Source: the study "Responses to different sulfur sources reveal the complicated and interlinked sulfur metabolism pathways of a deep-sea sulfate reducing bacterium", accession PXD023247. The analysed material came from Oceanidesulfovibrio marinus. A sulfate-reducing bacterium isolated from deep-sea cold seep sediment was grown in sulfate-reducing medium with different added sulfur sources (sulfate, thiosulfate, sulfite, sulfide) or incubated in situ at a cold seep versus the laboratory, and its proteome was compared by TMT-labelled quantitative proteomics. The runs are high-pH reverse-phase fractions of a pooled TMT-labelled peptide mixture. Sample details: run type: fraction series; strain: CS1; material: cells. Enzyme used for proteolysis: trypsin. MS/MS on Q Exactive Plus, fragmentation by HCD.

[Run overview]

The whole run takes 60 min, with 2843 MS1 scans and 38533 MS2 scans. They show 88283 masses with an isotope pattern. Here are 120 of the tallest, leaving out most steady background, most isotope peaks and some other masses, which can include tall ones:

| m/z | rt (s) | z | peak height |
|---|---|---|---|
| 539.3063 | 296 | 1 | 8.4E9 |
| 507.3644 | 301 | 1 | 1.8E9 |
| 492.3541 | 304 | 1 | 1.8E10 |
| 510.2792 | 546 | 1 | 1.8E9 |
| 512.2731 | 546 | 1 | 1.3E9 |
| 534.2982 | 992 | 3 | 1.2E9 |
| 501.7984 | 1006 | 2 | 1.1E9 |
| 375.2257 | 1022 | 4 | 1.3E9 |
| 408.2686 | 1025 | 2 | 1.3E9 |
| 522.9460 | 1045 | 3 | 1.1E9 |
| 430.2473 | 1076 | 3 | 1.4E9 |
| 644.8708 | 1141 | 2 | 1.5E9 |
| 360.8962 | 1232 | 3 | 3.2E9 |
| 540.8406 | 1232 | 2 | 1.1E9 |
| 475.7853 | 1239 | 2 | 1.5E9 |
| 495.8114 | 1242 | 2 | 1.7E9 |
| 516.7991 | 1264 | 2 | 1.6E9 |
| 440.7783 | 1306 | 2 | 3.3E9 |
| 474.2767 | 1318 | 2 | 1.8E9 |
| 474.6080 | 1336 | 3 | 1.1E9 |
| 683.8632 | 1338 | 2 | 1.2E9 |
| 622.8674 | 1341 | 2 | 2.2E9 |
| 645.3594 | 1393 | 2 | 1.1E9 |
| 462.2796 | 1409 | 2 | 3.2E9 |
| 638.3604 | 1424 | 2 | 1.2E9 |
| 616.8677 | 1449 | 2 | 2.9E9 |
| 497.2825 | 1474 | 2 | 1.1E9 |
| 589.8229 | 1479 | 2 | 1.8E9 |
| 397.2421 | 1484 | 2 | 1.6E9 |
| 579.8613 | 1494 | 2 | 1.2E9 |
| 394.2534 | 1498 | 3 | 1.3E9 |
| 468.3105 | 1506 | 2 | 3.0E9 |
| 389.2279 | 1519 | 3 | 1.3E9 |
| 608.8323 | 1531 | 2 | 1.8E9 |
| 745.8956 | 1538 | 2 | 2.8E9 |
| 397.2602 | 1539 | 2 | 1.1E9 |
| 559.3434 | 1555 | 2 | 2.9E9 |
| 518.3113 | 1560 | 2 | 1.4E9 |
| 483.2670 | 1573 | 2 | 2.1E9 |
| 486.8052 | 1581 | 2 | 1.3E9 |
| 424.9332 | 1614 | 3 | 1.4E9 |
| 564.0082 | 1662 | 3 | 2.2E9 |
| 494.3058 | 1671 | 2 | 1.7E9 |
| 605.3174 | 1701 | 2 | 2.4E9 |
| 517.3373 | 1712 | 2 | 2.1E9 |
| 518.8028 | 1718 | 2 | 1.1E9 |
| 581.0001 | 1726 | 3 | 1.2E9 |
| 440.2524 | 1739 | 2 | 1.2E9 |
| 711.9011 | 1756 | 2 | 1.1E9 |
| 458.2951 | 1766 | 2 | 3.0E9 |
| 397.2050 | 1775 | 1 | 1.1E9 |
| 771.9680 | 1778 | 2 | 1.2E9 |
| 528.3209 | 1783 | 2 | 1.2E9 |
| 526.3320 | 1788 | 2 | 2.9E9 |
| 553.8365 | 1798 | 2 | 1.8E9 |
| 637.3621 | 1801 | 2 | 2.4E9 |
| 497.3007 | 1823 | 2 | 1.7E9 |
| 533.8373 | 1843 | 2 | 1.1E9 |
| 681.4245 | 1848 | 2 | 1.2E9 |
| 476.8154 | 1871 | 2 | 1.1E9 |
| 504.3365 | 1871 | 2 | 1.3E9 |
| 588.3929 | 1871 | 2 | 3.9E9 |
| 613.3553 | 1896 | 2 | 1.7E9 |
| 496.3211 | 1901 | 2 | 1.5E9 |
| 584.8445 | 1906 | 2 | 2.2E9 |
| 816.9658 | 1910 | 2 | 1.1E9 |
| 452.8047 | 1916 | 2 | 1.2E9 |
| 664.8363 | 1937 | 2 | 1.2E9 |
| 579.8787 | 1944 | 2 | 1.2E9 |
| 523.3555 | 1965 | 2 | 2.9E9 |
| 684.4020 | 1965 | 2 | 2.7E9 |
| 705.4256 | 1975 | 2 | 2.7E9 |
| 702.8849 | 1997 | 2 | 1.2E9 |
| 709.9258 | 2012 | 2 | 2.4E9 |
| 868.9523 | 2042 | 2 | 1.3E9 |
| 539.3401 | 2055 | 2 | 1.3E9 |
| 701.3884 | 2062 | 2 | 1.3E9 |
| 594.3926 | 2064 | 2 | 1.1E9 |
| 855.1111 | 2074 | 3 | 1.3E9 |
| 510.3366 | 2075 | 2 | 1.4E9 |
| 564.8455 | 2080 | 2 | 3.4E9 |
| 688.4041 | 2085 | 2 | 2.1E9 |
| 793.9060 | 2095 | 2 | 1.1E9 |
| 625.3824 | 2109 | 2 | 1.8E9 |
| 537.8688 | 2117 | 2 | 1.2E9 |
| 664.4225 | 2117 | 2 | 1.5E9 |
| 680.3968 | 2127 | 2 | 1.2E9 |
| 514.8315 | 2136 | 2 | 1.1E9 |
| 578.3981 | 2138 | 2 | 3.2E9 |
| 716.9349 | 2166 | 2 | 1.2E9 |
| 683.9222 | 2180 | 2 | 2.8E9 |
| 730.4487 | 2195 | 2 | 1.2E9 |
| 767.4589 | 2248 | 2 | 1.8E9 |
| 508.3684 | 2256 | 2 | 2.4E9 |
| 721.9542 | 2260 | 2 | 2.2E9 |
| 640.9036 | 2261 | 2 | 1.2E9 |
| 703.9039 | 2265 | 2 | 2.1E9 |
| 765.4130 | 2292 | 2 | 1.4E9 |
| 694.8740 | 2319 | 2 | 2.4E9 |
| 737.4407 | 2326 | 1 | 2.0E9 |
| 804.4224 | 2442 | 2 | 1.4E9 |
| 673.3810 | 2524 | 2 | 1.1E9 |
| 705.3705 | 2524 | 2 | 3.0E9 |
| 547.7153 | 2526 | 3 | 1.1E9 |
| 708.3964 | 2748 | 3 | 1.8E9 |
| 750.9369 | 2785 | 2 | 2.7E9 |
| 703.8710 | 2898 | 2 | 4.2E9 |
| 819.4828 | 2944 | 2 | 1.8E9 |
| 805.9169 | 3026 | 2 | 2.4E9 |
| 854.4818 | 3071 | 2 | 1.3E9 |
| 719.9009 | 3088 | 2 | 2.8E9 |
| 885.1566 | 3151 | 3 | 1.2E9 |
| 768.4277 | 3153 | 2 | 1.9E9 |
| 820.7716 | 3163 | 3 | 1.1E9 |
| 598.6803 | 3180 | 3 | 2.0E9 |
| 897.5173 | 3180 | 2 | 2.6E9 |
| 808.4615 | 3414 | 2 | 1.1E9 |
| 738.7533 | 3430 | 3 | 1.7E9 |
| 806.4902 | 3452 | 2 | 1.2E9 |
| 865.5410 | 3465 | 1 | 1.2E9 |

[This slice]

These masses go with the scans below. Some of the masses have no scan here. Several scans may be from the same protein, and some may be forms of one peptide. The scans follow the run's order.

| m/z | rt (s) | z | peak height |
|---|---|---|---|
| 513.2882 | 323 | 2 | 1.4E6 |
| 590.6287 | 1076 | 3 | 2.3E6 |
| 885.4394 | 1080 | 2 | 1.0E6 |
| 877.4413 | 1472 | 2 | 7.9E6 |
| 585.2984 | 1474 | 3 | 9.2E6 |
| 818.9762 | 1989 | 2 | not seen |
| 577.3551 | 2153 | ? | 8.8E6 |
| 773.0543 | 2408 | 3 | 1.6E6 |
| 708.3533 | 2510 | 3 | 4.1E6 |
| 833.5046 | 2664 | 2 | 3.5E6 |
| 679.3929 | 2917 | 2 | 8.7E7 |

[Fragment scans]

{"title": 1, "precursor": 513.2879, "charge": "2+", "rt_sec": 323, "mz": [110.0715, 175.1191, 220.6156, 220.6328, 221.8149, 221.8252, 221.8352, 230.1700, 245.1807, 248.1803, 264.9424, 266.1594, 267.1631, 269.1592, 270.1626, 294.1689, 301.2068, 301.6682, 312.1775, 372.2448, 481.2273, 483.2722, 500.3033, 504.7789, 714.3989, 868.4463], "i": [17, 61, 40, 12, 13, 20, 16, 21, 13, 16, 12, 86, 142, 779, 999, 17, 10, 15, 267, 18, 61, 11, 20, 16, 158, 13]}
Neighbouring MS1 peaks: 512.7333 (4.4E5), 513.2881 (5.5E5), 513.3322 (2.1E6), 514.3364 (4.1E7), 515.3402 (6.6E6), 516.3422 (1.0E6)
Peaks accounted for: 175.1191 y1; 312.1775 y2; 301.2068 b1; 372.2448 b2; 500.3033 b3; 714.3989 b5; 294.1689 y2-H2O; 483.2722 b3-NH3; 504.7789 parent-NH3++; 110.0715 H immonium; 230.1700 whole tag
Sequence: [TMT6plex]-AAQVDHR (very likely, 85%)
Protein: Alpha/beta hydrolase (DQK91_20370, A0A6P1ZCA5)

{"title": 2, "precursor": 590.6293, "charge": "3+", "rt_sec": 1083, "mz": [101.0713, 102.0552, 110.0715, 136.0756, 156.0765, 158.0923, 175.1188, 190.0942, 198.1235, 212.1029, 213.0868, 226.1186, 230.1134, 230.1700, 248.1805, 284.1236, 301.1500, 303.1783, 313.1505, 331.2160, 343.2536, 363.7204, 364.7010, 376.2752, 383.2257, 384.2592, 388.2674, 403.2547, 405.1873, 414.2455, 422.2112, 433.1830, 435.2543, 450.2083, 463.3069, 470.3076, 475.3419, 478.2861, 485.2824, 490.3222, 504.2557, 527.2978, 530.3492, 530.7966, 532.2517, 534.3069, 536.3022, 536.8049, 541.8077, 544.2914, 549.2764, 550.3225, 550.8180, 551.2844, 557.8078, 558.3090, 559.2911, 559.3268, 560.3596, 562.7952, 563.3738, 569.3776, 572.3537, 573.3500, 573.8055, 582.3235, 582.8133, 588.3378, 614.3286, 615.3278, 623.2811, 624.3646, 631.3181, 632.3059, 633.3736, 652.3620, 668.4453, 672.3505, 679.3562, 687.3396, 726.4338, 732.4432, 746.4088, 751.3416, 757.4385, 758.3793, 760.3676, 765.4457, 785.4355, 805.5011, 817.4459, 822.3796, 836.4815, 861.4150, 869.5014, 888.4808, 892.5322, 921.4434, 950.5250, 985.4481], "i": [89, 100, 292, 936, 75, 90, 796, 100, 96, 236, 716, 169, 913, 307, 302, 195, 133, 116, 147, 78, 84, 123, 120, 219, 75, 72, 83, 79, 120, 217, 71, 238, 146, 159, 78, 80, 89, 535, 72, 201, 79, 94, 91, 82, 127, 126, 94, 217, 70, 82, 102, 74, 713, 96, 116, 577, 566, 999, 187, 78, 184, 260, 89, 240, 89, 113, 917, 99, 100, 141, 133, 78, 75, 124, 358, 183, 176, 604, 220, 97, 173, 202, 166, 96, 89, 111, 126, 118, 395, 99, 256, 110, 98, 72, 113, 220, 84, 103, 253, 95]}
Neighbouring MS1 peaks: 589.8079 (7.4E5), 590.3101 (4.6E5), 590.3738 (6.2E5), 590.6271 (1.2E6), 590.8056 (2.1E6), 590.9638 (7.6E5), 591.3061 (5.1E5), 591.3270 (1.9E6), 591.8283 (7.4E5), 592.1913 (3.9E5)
Peaks accounted for: 175.1188 y1; 623.2811 y5; 751.3416 y6; 822.3796 y7; 985.4481 y8; 544.2914 b3; 615.3278 b4; 672.3505 b5; 785.4355 b6; 158.0923 y1-NH3; 687.3396 y6-CH4SO; 758.3793 y7-CH4SO; 921.4434 y8-CH4SO; 331.2160 a1; 757.4385 a6; 101.0713 Q immonium; 102.0552 E immonium; 136.0756 Y immonium; 230.1700 whole tag
Sequence: [TMT6plex]-EQGAGIYAQTM[Oxidation]AER (near certain, 99%)
Protein: Alpha/beta hydrolase (DQK91_20370, A0A6P1ZCA5)

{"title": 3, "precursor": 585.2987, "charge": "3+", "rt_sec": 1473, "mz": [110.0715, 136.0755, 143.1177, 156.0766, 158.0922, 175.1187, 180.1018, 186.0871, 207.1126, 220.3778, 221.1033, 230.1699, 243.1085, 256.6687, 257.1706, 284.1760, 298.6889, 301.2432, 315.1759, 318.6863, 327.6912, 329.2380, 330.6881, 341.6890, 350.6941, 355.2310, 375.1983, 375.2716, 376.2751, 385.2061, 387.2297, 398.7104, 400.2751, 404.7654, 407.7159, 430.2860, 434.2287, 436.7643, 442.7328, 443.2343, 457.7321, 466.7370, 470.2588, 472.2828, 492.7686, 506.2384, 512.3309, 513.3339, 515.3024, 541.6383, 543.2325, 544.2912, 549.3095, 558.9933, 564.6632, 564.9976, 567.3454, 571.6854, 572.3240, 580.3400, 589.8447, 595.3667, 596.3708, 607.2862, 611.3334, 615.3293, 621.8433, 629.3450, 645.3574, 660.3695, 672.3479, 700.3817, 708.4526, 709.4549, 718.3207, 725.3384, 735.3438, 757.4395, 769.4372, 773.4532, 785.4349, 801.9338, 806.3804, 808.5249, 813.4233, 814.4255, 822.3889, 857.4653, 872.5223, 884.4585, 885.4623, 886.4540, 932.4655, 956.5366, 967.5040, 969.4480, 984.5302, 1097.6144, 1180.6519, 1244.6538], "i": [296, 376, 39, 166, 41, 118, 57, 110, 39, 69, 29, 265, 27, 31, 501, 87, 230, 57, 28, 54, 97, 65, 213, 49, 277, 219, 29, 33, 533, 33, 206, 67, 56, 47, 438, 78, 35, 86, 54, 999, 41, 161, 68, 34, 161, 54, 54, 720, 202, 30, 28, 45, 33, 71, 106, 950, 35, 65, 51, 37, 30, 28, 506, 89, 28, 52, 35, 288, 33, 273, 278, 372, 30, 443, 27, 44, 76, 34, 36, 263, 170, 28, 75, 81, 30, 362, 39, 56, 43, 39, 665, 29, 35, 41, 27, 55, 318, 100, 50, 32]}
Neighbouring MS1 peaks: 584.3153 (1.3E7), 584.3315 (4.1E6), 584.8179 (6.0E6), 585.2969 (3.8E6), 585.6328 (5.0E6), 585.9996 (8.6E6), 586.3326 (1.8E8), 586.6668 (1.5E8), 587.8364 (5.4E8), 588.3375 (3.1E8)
Relative to scan 2, the neutral mass is about 15.99 Da lighter. Shared peaks include scan 2's b3, b4, b5, b6 and y1. Shifted by that mass: scan 2's y5 to 607.2862, y6 to 735.3438, y7 to 806.3804, y8 to 969.4480.
Peaks accounted for: 175.1187 y1; 375.1983 y3; 506.2384 y4; 607.2862 y5; 735.3438 y6; 806.3804 y7; 969.4480 y8; 544.2912 b3; 615.3293 b4; 672.3479 b5; 785.4349 b6; 158.0922 y1-NH3; 718.3207 y6-NH3; 757.4395 a6; 136.0755 Y immonium; 230.1699 whole tag
Sequence: [TMT6plex]-EQGAGIYAQTMAER (very likely, 90%)
Protein: Alpha/beta hydrolase (DQK91_20370, A0A6P1ZCA5)

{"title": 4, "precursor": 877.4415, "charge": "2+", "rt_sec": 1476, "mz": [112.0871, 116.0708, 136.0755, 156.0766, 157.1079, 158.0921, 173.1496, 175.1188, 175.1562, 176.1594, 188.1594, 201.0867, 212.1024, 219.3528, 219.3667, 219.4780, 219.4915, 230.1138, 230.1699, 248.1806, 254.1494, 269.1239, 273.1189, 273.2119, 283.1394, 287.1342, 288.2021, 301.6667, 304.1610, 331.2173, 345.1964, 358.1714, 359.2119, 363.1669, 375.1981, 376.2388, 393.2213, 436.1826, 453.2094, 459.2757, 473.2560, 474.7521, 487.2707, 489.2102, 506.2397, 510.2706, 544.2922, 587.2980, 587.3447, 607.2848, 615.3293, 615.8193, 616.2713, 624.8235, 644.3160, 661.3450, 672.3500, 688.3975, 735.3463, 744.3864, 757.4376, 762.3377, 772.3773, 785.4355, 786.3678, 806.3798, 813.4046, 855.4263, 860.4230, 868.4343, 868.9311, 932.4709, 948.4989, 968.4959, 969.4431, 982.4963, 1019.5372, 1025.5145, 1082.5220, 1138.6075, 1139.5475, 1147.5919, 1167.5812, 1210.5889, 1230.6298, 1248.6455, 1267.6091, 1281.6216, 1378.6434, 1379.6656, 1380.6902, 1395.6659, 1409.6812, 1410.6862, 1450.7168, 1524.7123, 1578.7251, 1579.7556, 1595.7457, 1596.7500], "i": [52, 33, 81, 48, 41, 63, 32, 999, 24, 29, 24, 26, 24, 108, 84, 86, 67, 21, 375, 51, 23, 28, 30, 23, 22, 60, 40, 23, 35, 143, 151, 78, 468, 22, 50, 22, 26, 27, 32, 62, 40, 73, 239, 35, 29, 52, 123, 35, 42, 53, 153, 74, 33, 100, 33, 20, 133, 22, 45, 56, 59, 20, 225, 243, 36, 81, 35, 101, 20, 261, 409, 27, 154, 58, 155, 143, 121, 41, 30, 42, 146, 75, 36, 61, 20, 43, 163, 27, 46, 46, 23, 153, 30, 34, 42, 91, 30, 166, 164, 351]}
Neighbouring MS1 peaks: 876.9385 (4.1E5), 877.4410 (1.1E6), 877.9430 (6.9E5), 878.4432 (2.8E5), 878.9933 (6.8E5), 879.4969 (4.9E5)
The same neutral mass as scan 3, at another charge and at about the same time. Recurring here: that scan's b6, y1, y3, y4, y5, y6, y7 and y8.
Peaks accounted for: 175.1188 y1; 304.1610 y2; 375.1981 y3; 506.2397 y4; 607.2848 y5; 735.3463 y6; 806.3798 y7; 969.4431 y8; 1082.5220 y9; 1139.5475 y10; 1210.5889 y11; 1267.6091 y12; 1395.6659 y13; 359.2119 b1; 487.2707 b2; 544.2922 b3; 615.3293 b4; 672.3500 b5; 785.4355 b6; 948.4989 b7; 1019.5372 b8; 1147.5919 b9; 1248.6455 b10; 1450.7168 b12; 1579.7556 b13; 157.1079 y1-H2O; 158.0921 y1-NH3; 287.1342 y2-NH3; 358.1714 y3-NH3; 489.2102 y4-NH3; 1378.6434 y13-NH3; 1230.6298 b10-H2O; 331.2173 a1; 459.2757 a2; 757.4376 a6; 868.4343 parent-H2O++; 868.9311 parent-NH3++; 201.0867 AE internal; 212.1024 QT-H2O internal; 230.1138 QT internal; 363.1669 YAQ internal; 112.0871 R-NH3 immonium; 136.0755 Y immonium; 230.1699 whole tag
Sequence: [TMT6plex]-EQGAGIYAQTMAER (near certain, 99%)
Protein: Alpha/beta hydrolase (DQK91_20370, A0A6P1ZCA5)

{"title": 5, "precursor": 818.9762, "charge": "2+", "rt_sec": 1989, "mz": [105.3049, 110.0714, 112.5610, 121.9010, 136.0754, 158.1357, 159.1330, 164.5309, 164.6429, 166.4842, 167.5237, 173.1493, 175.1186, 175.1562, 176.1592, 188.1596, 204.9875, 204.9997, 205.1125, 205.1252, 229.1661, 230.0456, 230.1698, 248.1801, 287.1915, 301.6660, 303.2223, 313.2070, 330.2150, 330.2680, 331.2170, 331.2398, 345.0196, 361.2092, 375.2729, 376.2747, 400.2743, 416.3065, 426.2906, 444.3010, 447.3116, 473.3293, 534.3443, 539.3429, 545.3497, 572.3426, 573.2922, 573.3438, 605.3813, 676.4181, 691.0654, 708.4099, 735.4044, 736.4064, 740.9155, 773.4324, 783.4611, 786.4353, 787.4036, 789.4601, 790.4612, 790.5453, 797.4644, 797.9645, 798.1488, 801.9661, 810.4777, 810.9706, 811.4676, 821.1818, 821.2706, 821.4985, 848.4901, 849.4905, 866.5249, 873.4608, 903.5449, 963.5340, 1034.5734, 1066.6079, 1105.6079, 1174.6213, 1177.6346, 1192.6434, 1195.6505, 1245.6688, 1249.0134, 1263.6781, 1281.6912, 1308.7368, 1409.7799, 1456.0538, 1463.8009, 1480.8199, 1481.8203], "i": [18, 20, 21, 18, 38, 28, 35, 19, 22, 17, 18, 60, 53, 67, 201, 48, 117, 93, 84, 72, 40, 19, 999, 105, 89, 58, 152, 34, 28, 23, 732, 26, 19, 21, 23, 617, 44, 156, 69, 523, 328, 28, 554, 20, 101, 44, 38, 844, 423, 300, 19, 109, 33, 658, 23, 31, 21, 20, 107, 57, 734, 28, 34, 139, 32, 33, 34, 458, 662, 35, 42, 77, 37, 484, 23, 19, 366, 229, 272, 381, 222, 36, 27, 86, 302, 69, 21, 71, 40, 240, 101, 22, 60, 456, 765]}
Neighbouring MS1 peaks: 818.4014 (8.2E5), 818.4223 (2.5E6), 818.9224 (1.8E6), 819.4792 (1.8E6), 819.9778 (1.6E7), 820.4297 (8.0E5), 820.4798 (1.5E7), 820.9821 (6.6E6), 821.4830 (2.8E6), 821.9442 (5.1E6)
Peaks accounted for: none
Sequence: none found

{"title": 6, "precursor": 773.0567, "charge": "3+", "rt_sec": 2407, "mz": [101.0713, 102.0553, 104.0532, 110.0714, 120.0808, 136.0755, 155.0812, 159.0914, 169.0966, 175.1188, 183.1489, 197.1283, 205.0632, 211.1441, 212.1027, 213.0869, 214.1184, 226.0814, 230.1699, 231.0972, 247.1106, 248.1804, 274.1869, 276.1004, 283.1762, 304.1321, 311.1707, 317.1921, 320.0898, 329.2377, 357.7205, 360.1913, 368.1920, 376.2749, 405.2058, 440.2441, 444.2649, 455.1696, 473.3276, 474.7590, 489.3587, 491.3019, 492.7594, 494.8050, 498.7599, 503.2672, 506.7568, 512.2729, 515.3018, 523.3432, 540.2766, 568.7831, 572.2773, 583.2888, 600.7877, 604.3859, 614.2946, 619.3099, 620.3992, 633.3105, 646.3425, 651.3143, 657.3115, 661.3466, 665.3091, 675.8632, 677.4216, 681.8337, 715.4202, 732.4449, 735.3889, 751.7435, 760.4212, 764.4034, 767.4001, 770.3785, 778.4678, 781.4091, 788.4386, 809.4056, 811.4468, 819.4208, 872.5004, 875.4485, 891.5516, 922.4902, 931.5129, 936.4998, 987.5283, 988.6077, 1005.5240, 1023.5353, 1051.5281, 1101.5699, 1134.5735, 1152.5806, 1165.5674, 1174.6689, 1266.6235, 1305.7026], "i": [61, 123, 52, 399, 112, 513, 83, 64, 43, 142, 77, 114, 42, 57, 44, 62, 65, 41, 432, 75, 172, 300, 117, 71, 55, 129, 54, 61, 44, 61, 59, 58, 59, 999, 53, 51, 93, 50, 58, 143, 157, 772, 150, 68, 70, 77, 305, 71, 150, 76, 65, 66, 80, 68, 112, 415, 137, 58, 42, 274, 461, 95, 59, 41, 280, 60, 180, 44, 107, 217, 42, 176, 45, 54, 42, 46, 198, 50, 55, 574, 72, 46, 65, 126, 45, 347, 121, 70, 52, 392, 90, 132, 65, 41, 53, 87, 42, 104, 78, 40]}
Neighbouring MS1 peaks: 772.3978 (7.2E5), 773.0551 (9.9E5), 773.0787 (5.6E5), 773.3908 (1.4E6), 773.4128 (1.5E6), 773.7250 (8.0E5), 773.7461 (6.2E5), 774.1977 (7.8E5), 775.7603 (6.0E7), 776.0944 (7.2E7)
Peaks accounted for: 376.2749 y1; 491.3019 y2; 604.3859 y3; 732.4449 y4; 440.2441 y5++; 936.4998 y6; 1051.5281 y7; 1165.5674 y8; 583.2888 y8++; 329.2377 b1; 444.2649 b2; 515.3018 b3; 646.3425 b4; 809.4056 b5; 922.4902 b6; 1023.5353 b7; 1152.5806 b8; 1266.6235 b9; 715.4202 y4-NH3; 357.7205 y4-H2O++; 872.5004 y6-CH4SO; 987.5283 y7-CH4SO; 1101.5699 y8-CH4SO; 1005.5240 b7-H2O; 1134.5735 b8-H2O; 781.4091 a5; 205.0632 GM[Oxidation] internal; 213.0869 TE-H2O internal; 231.0972 TE internal; 276.1004 M[Oxidation]Q internal; 320.0898 N[Deamidated]GM[Oxidation] internal; 101.0713 Q immonium; 102.0553 E immonium; 104.0532 M immonium; 136.0755 Y immonium; 230.1699 whole tag
Sequence: [TMT6plex]-VDAMYLTENN[Deamidated]GM[Oxidation]QLDK[TMT6plex] (very likely, 90%)
Protein: ABC transporter substrate-binding protein (DQK91_00805, A0A6P1ZPN6)

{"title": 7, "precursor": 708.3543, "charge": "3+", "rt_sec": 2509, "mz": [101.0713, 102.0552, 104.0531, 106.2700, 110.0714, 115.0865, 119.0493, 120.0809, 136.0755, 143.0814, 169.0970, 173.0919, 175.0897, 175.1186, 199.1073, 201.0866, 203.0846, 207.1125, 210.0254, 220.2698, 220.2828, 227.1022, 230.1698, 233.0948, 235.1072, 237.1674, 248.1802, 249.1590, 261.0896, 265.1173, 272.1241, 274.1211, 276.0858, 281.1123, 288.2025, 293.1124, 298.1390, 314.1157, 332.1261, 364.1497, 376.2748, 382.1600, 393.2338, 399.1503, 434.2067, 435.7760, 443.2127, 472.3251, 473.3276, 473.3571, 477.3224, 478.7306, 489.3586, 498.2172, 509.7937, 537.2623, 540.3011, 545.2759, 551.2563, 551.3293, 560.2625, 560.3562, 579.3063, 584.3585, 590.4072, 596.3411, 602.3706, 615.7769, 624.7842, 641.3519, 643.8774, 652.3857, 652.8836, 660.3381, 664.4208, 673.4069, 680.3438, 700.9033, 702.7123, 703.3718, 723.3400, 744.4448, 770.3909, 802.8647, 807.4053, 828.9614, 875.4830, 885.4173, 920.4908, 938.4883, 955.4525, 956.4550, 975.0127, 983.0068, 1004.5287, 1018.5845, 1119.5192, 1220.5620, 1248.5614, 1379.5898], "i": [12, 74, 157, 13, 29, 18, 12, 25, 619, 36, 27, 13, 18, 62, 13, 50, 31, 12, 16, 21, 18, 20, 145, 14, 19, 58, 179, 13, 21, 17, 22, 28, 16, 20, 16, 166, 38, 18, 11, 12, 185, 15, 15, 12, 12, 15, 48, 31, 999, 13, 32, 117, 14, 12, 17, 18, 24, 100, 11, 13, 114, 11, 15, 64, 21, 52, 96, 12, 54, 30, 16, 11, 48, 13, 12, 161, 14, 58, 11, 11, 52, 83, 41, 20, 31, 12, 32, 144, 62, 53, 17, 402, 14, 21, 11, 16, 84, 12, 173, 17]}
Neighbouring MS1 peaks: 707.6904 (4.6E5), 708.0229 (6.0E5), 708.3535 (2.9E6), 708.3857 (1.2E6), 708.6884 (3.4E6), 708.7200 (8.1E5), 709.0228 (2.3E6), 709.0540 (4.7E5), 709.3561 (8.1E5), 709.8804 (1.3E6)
Peaks accounted for: 376.2748 y1; 473.3276 y2; 237.1674 y2++; 602.3706 y3; 673.4069 y4; 744.4448 y5; 875.4830 y6; 1004.5287 y7; 393.2338 b1; 540.3011 b2; 641.3519 b3; 770.3909 b4; 885.4173 b5; 956.4550 b6; 1119.5192 b7; 1248.5614 b8; 1379.5898 b9; 584.3585 y3-H2O; 1220.5620 a8; 115.0865 AA-CO internal; 143.0814 AA internal; 173.0919 AE-CO internal; 175.0897 MA-CO internal; 199.1073 EP-CO internal; 201.0866 AE internal; 203.0846 MA internal; 207.1125 AY-CO internal; 227.1022 EP internal; 233.0948 EM-CO internal; 235.1072 AY internal; 261.0896 EM internal; 265.1173 YE-CO internal; 272.1241 AAE internal; 274.1211 MAA internal; 293.1124 YE internal; 298.1390 AEP internal; 314.1157 EMA-H2O internal; 332.1261 EMA internal; 364.1497 AYE internal; 102.0552 E immonium; 104.0531 M immonium; 120.0809 F immonium; 136.0755 Y immonium; 230.1698 whole tag
Sequence: [TMT6plex]-YFTEDAYEMAAEPK[TMT6plex] (near certain, 99%)
Protein: Alpha/beta hydrolase (DQK91_20370, A0A6P1ZCA5)

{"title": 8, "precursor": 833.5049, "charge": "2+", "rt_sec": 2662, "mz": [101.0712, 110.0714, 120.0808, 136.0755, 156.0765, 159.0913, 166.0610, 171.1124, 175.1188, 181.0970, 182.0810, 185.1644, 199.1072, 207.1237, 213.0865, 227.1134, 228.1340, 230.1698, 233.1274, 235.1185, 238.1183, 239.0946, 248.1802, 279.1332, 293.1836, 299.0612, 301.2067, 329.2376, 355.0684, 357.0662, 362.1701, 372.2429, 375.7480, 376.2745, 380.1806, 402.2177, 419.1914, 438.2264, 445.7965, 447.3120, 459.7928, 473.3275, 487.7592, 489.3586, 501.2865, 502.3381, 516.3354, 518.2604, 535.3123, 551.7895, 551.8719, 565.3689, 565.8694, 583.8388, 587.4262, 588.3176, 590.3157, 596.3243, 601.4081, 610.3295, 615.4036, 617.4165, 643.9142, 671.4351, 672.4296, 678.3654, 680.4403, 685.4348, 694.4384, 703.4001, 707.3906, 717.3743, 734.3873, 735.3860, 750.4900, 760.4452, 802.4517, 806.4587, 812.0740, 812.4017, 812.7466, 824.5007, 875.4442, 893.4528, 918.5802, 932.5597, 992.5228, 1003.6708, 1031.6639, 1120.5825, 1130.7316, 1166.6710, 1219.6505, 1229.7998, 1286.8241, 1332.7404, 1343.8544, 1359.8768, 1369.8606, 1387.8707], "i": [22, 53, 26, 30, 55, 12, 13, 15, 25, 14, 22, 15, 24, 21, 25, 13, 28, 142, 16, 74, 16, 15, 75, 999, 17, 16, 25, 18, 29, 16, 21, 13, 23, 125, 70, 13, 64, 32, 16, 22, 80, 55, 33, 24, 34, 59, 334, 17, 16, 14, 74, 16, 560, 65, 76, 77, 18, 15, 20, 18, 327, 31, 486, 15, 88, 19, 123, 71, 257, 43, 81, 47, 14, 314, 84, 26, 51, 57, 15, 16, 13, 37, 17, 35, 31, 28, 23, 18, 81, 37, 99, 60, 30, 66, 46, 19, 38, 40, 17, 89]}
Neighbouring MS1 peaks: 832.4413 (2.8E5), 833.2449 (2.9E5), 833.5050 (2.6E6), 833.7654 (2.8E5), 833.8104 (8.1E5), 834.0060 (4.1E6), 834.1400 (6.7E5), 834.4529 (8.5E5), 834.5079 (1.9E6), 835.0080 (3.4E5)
Peaks accounted for: 182.0810 y1; 279.1332 y2; 380.1806 y3; 587.4262 b1; 750.4900 b2; 918.5802 b4; 1031.6639 b5; 516.3354 b5++; 1130.7316 b6; 565.8694 b6++; 1229.7998 b7; 615.4036 b7++; 1286.8241 b8; 643.9142 b8++; 1387.8707 b9; 694.4384 b9++; 362.1701 y3-H2O; 419.1914 y4-H2O; 518.2604 y5-H2O; 1369.8606 b9-H2O; 685.4348 b9-H2O++; 1003.6708 a5; 1359.8768 a9; 824.5007 parent-H2O++; 171.1124 TP-CO internal; 181.0970 TP-H2O internal; 199.1072 TP internal; 136.0755 Y immonium; 230.1698 whole tag
Sequence: [TMT6plex]-K[TMT6plex]YPALVVGTPY (near certain, 99%)
Protein: Alpha/beta hydrolase (DQK91_20370, A0A6P1ZCA5)

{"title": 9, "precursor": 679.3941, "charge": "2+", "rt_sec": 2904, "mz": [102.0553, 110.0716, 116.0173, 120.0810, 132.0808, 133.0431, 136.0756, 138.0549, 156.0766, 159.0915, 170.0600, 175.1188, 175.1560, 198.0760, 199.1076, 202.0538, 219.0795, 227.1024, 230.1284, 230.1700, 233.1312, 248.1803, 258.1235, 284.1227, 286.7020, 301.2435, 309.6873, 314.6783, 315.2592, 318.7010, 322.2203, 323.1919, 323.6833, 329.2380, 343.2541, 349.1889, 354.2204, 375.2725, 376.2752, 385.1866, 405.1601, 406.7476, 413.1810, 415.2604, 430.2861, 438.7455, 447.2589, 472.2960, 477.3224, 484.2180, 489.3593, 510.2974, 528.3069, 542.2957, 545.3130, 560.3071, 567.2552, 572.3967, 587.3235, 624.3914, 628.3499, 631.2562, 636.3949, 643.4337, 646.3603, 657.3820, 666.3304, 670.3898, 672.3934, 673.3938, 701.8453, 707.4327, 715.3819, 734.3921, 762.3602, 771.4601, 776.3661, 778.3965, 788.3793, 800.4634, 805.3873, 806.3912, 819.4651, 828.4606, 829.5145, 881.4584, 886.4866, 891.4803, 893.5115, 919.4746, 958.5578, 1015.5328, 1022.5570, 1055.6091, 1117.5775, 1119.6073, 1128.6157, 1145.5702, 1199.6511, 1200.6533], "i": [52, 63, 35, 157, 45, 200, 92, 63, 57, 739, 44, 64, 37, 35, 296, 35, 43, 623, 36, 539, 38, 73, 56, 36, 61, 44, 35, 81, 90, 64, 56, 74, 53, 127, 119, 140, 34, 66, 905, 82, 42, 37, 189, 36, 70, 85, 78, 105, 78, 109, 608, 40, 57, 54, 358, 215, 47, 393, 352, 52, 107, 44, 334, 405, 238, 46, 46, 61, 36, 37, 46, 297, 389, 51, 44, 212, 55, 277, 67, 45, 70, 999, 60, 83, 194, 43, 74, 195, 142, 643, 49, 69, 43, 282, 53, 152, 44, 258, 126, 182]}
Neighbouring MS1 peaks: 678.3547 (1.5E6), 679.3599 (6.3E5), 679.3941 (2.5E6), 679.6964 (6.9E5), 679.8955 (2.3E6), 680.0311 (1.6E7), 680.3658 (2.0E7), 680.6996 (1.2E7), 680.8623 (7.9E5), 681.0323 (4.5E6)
Peaks accounted for: 376.2752 y1; 477.3224 y2; 624.3914 y3; 771.4601 y4; 886.4866 y5; 1015.5328 y6; 343.2541 b1; 472.2960 b2; 587.3235 b3; 734.3921 b4; 881.4584 b5; 315.2592 a1; 670.3898 parent-H2O++; 102.0553 E immonium; 120.0810 F immonium; 230.1700 whole tag
Sequence: [TMT6plex]-LEDFFTK[TMT6plex] (near certain, 99%)
Protein: Alpha/beta hydrolase (DQK91_20370, A0A6P1ZCA5)
Apparently also in the isolation window: [TMT6plex]-VTDTC[Carbamidomethyl]IPEWAM[Oxidation]LK[TMT6plex], charge 3, m/z 680.03; its peaks: 430.2861 b2; 489.3593 y2; 545.3130 b3; 636.3949 y3; 646.3603 b4; 707.4327 y4; 806.3912 b5; 893.5115 y5; 919.4746 b6; 1022.5570 y6; 1119.6073 y7; 1145.5702 b8

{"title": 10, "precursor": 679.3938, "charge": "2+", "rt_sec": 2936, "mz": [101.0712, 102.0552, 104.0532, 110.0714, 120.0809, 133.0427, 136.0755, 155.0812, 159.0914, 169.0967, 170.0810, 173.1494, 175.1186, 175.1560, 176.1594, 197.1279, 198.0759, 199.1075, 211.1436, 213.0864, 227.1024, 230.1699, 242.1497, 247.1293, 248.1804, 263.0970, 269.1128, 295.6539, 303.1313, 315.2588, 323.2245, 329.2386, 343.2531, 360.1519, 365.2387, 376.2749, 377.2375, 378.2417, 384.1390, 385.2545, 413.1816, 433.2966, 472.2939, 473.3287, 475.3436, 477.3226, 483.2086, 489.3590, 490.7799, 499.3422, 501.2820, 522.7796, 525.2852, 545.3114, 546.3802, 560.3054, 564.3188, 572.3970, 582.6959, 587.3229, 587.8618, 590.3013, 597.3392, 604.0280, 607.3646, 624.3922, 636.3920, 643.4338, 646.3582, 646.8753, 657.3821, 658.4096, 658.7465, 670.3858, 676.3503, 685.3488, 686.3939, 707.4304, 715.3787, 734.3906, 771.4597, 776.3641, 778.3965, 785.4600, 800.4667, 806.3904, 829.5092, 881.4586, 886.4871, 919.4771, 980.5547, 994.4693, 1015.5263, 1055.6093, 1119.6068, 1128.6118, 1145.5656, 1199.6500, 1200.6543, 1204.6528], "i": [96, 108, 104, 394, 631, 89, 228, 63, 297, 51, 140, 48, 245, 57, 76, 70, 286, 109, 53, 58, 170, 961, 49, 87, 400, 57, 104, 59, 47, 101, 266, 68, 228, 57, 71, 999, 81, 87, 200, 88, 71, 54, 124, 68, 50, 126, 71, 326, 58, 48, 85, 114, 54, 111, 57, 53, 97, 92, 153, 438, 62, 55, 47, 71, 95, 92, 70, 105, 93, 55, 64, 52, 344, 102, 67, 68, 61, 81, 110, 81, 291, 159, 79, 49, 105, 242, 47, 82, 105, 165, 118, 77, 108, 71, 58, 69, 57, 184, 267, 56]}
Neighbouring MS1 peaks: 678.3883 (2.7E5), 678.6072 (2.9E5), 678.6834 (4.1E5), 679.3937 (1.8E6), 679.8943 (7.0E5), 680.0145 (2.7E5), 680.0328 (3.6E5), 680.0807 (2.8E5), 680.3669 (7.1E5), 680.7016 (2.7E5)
The same precursor as scan 9. Recurring here: scan 9's b4, b5, y1, y2, y3, y4, y5 and y6.
Peaks accounted for: 376.2749 y1; 477.3226 y2; 624.3922 y3; 771.4597 y4; 886.4871 y5; 1015.5263 y6; 343.2531 b1; 472.2939 b2; 587.3229 b3; 734.3906 b4; 881.4586 b5; 607.3646 y3-NH3; 315.2588 a1; 670.3858 parent-H2O++; 102.0552 E immonium; 120.0809 F immonium; 230.1699 whole tag
Sequence: [TMT6plex]-LEDFFTK[TMT6plex] (near certain, 99%)
Protein: Alpha/beta hydrolase (DQK91_20370, A0A6P1ZCA5)
Apparently also in the isolation window: [TMT6plex]-VTDTC[Carbamidomethyl]IPEWAM[Oxidation]LK[TMT6plex], charge 3, m/z 680.03; its peaks: 489.3590 y2; 545.3114 b3; 636.3920 y3; 646.3582 b4; 707.4304 y4; 806.3904 b5; 919.4771 b6; 1119.6068 y7; 1145.5656 b8

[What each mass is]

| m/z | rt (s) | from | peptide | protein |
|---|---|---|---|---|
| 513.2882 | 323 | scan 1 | [TMT6plex]-AAQVDHR | Alpha/beta hydrolase (A0A6P1ZCA5) |
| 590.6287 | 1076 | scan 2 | [TMT6plex]-EQGAGIYAQTM[Oxidation]AER | Alpha/beta hydrolase (A0A6P1ZCA5) |
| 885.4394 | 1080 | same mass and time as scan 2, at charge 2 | [TMT6plex]-EQGAGIYAQTM[Oxidation]AER | Alpha/beta hydrolase (A0A6P1ZCA5) |
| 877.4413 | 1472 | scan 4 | [TMT6plex]-EQGAGIYAQTMAER | Alpha/beta hydrolase (A0A6P1ZCA5) |
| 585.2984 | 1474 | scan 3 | [TMT6plex]-EQGAGIYAQTMAER | Alpha/beta hydrolase (A0A6P1ZCA5) |
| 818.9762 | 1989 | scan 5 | unknown | - |
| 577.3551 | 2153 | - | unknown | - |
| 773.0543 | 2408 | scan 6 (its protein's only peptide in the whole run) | [TMT6plex]-VDAMYLTENN[Deamidated]GM[Oxidation]QLDK[TMT6plex] | ABC transporter substrate-binding protein (A0A6P1ZPN6) (rests on one peptide) |
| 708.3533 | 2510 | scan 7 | [TMT6plex]-YFTEDAYEMAAEPK[TMT6plex] | Alpha/beta hydrolase (A0A6P1ZCA5) |
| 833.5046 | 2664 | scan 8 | [TMT6plex]-K[TMT6plex]YPALVVGTPY | Alpha/beta hydrolase (A0A6P1ZCA5) |
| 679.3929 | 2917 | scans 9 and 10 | [TMT6plex]-LEDFFTK[TMT6plex] | Alpha/beta hydrolase (A0A6P1ZCA5) |

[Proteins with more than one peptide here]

- Scans 1, 2, 3, 4, 7, 8, 9 and 10: 5 peptides of Alpha/beta hydrolase (DQK91_20370, A0A6P1ZCA5). These scans cover residues 43-53, 58-71, 136-142, 271-284 and 309-315 of its 318 residues.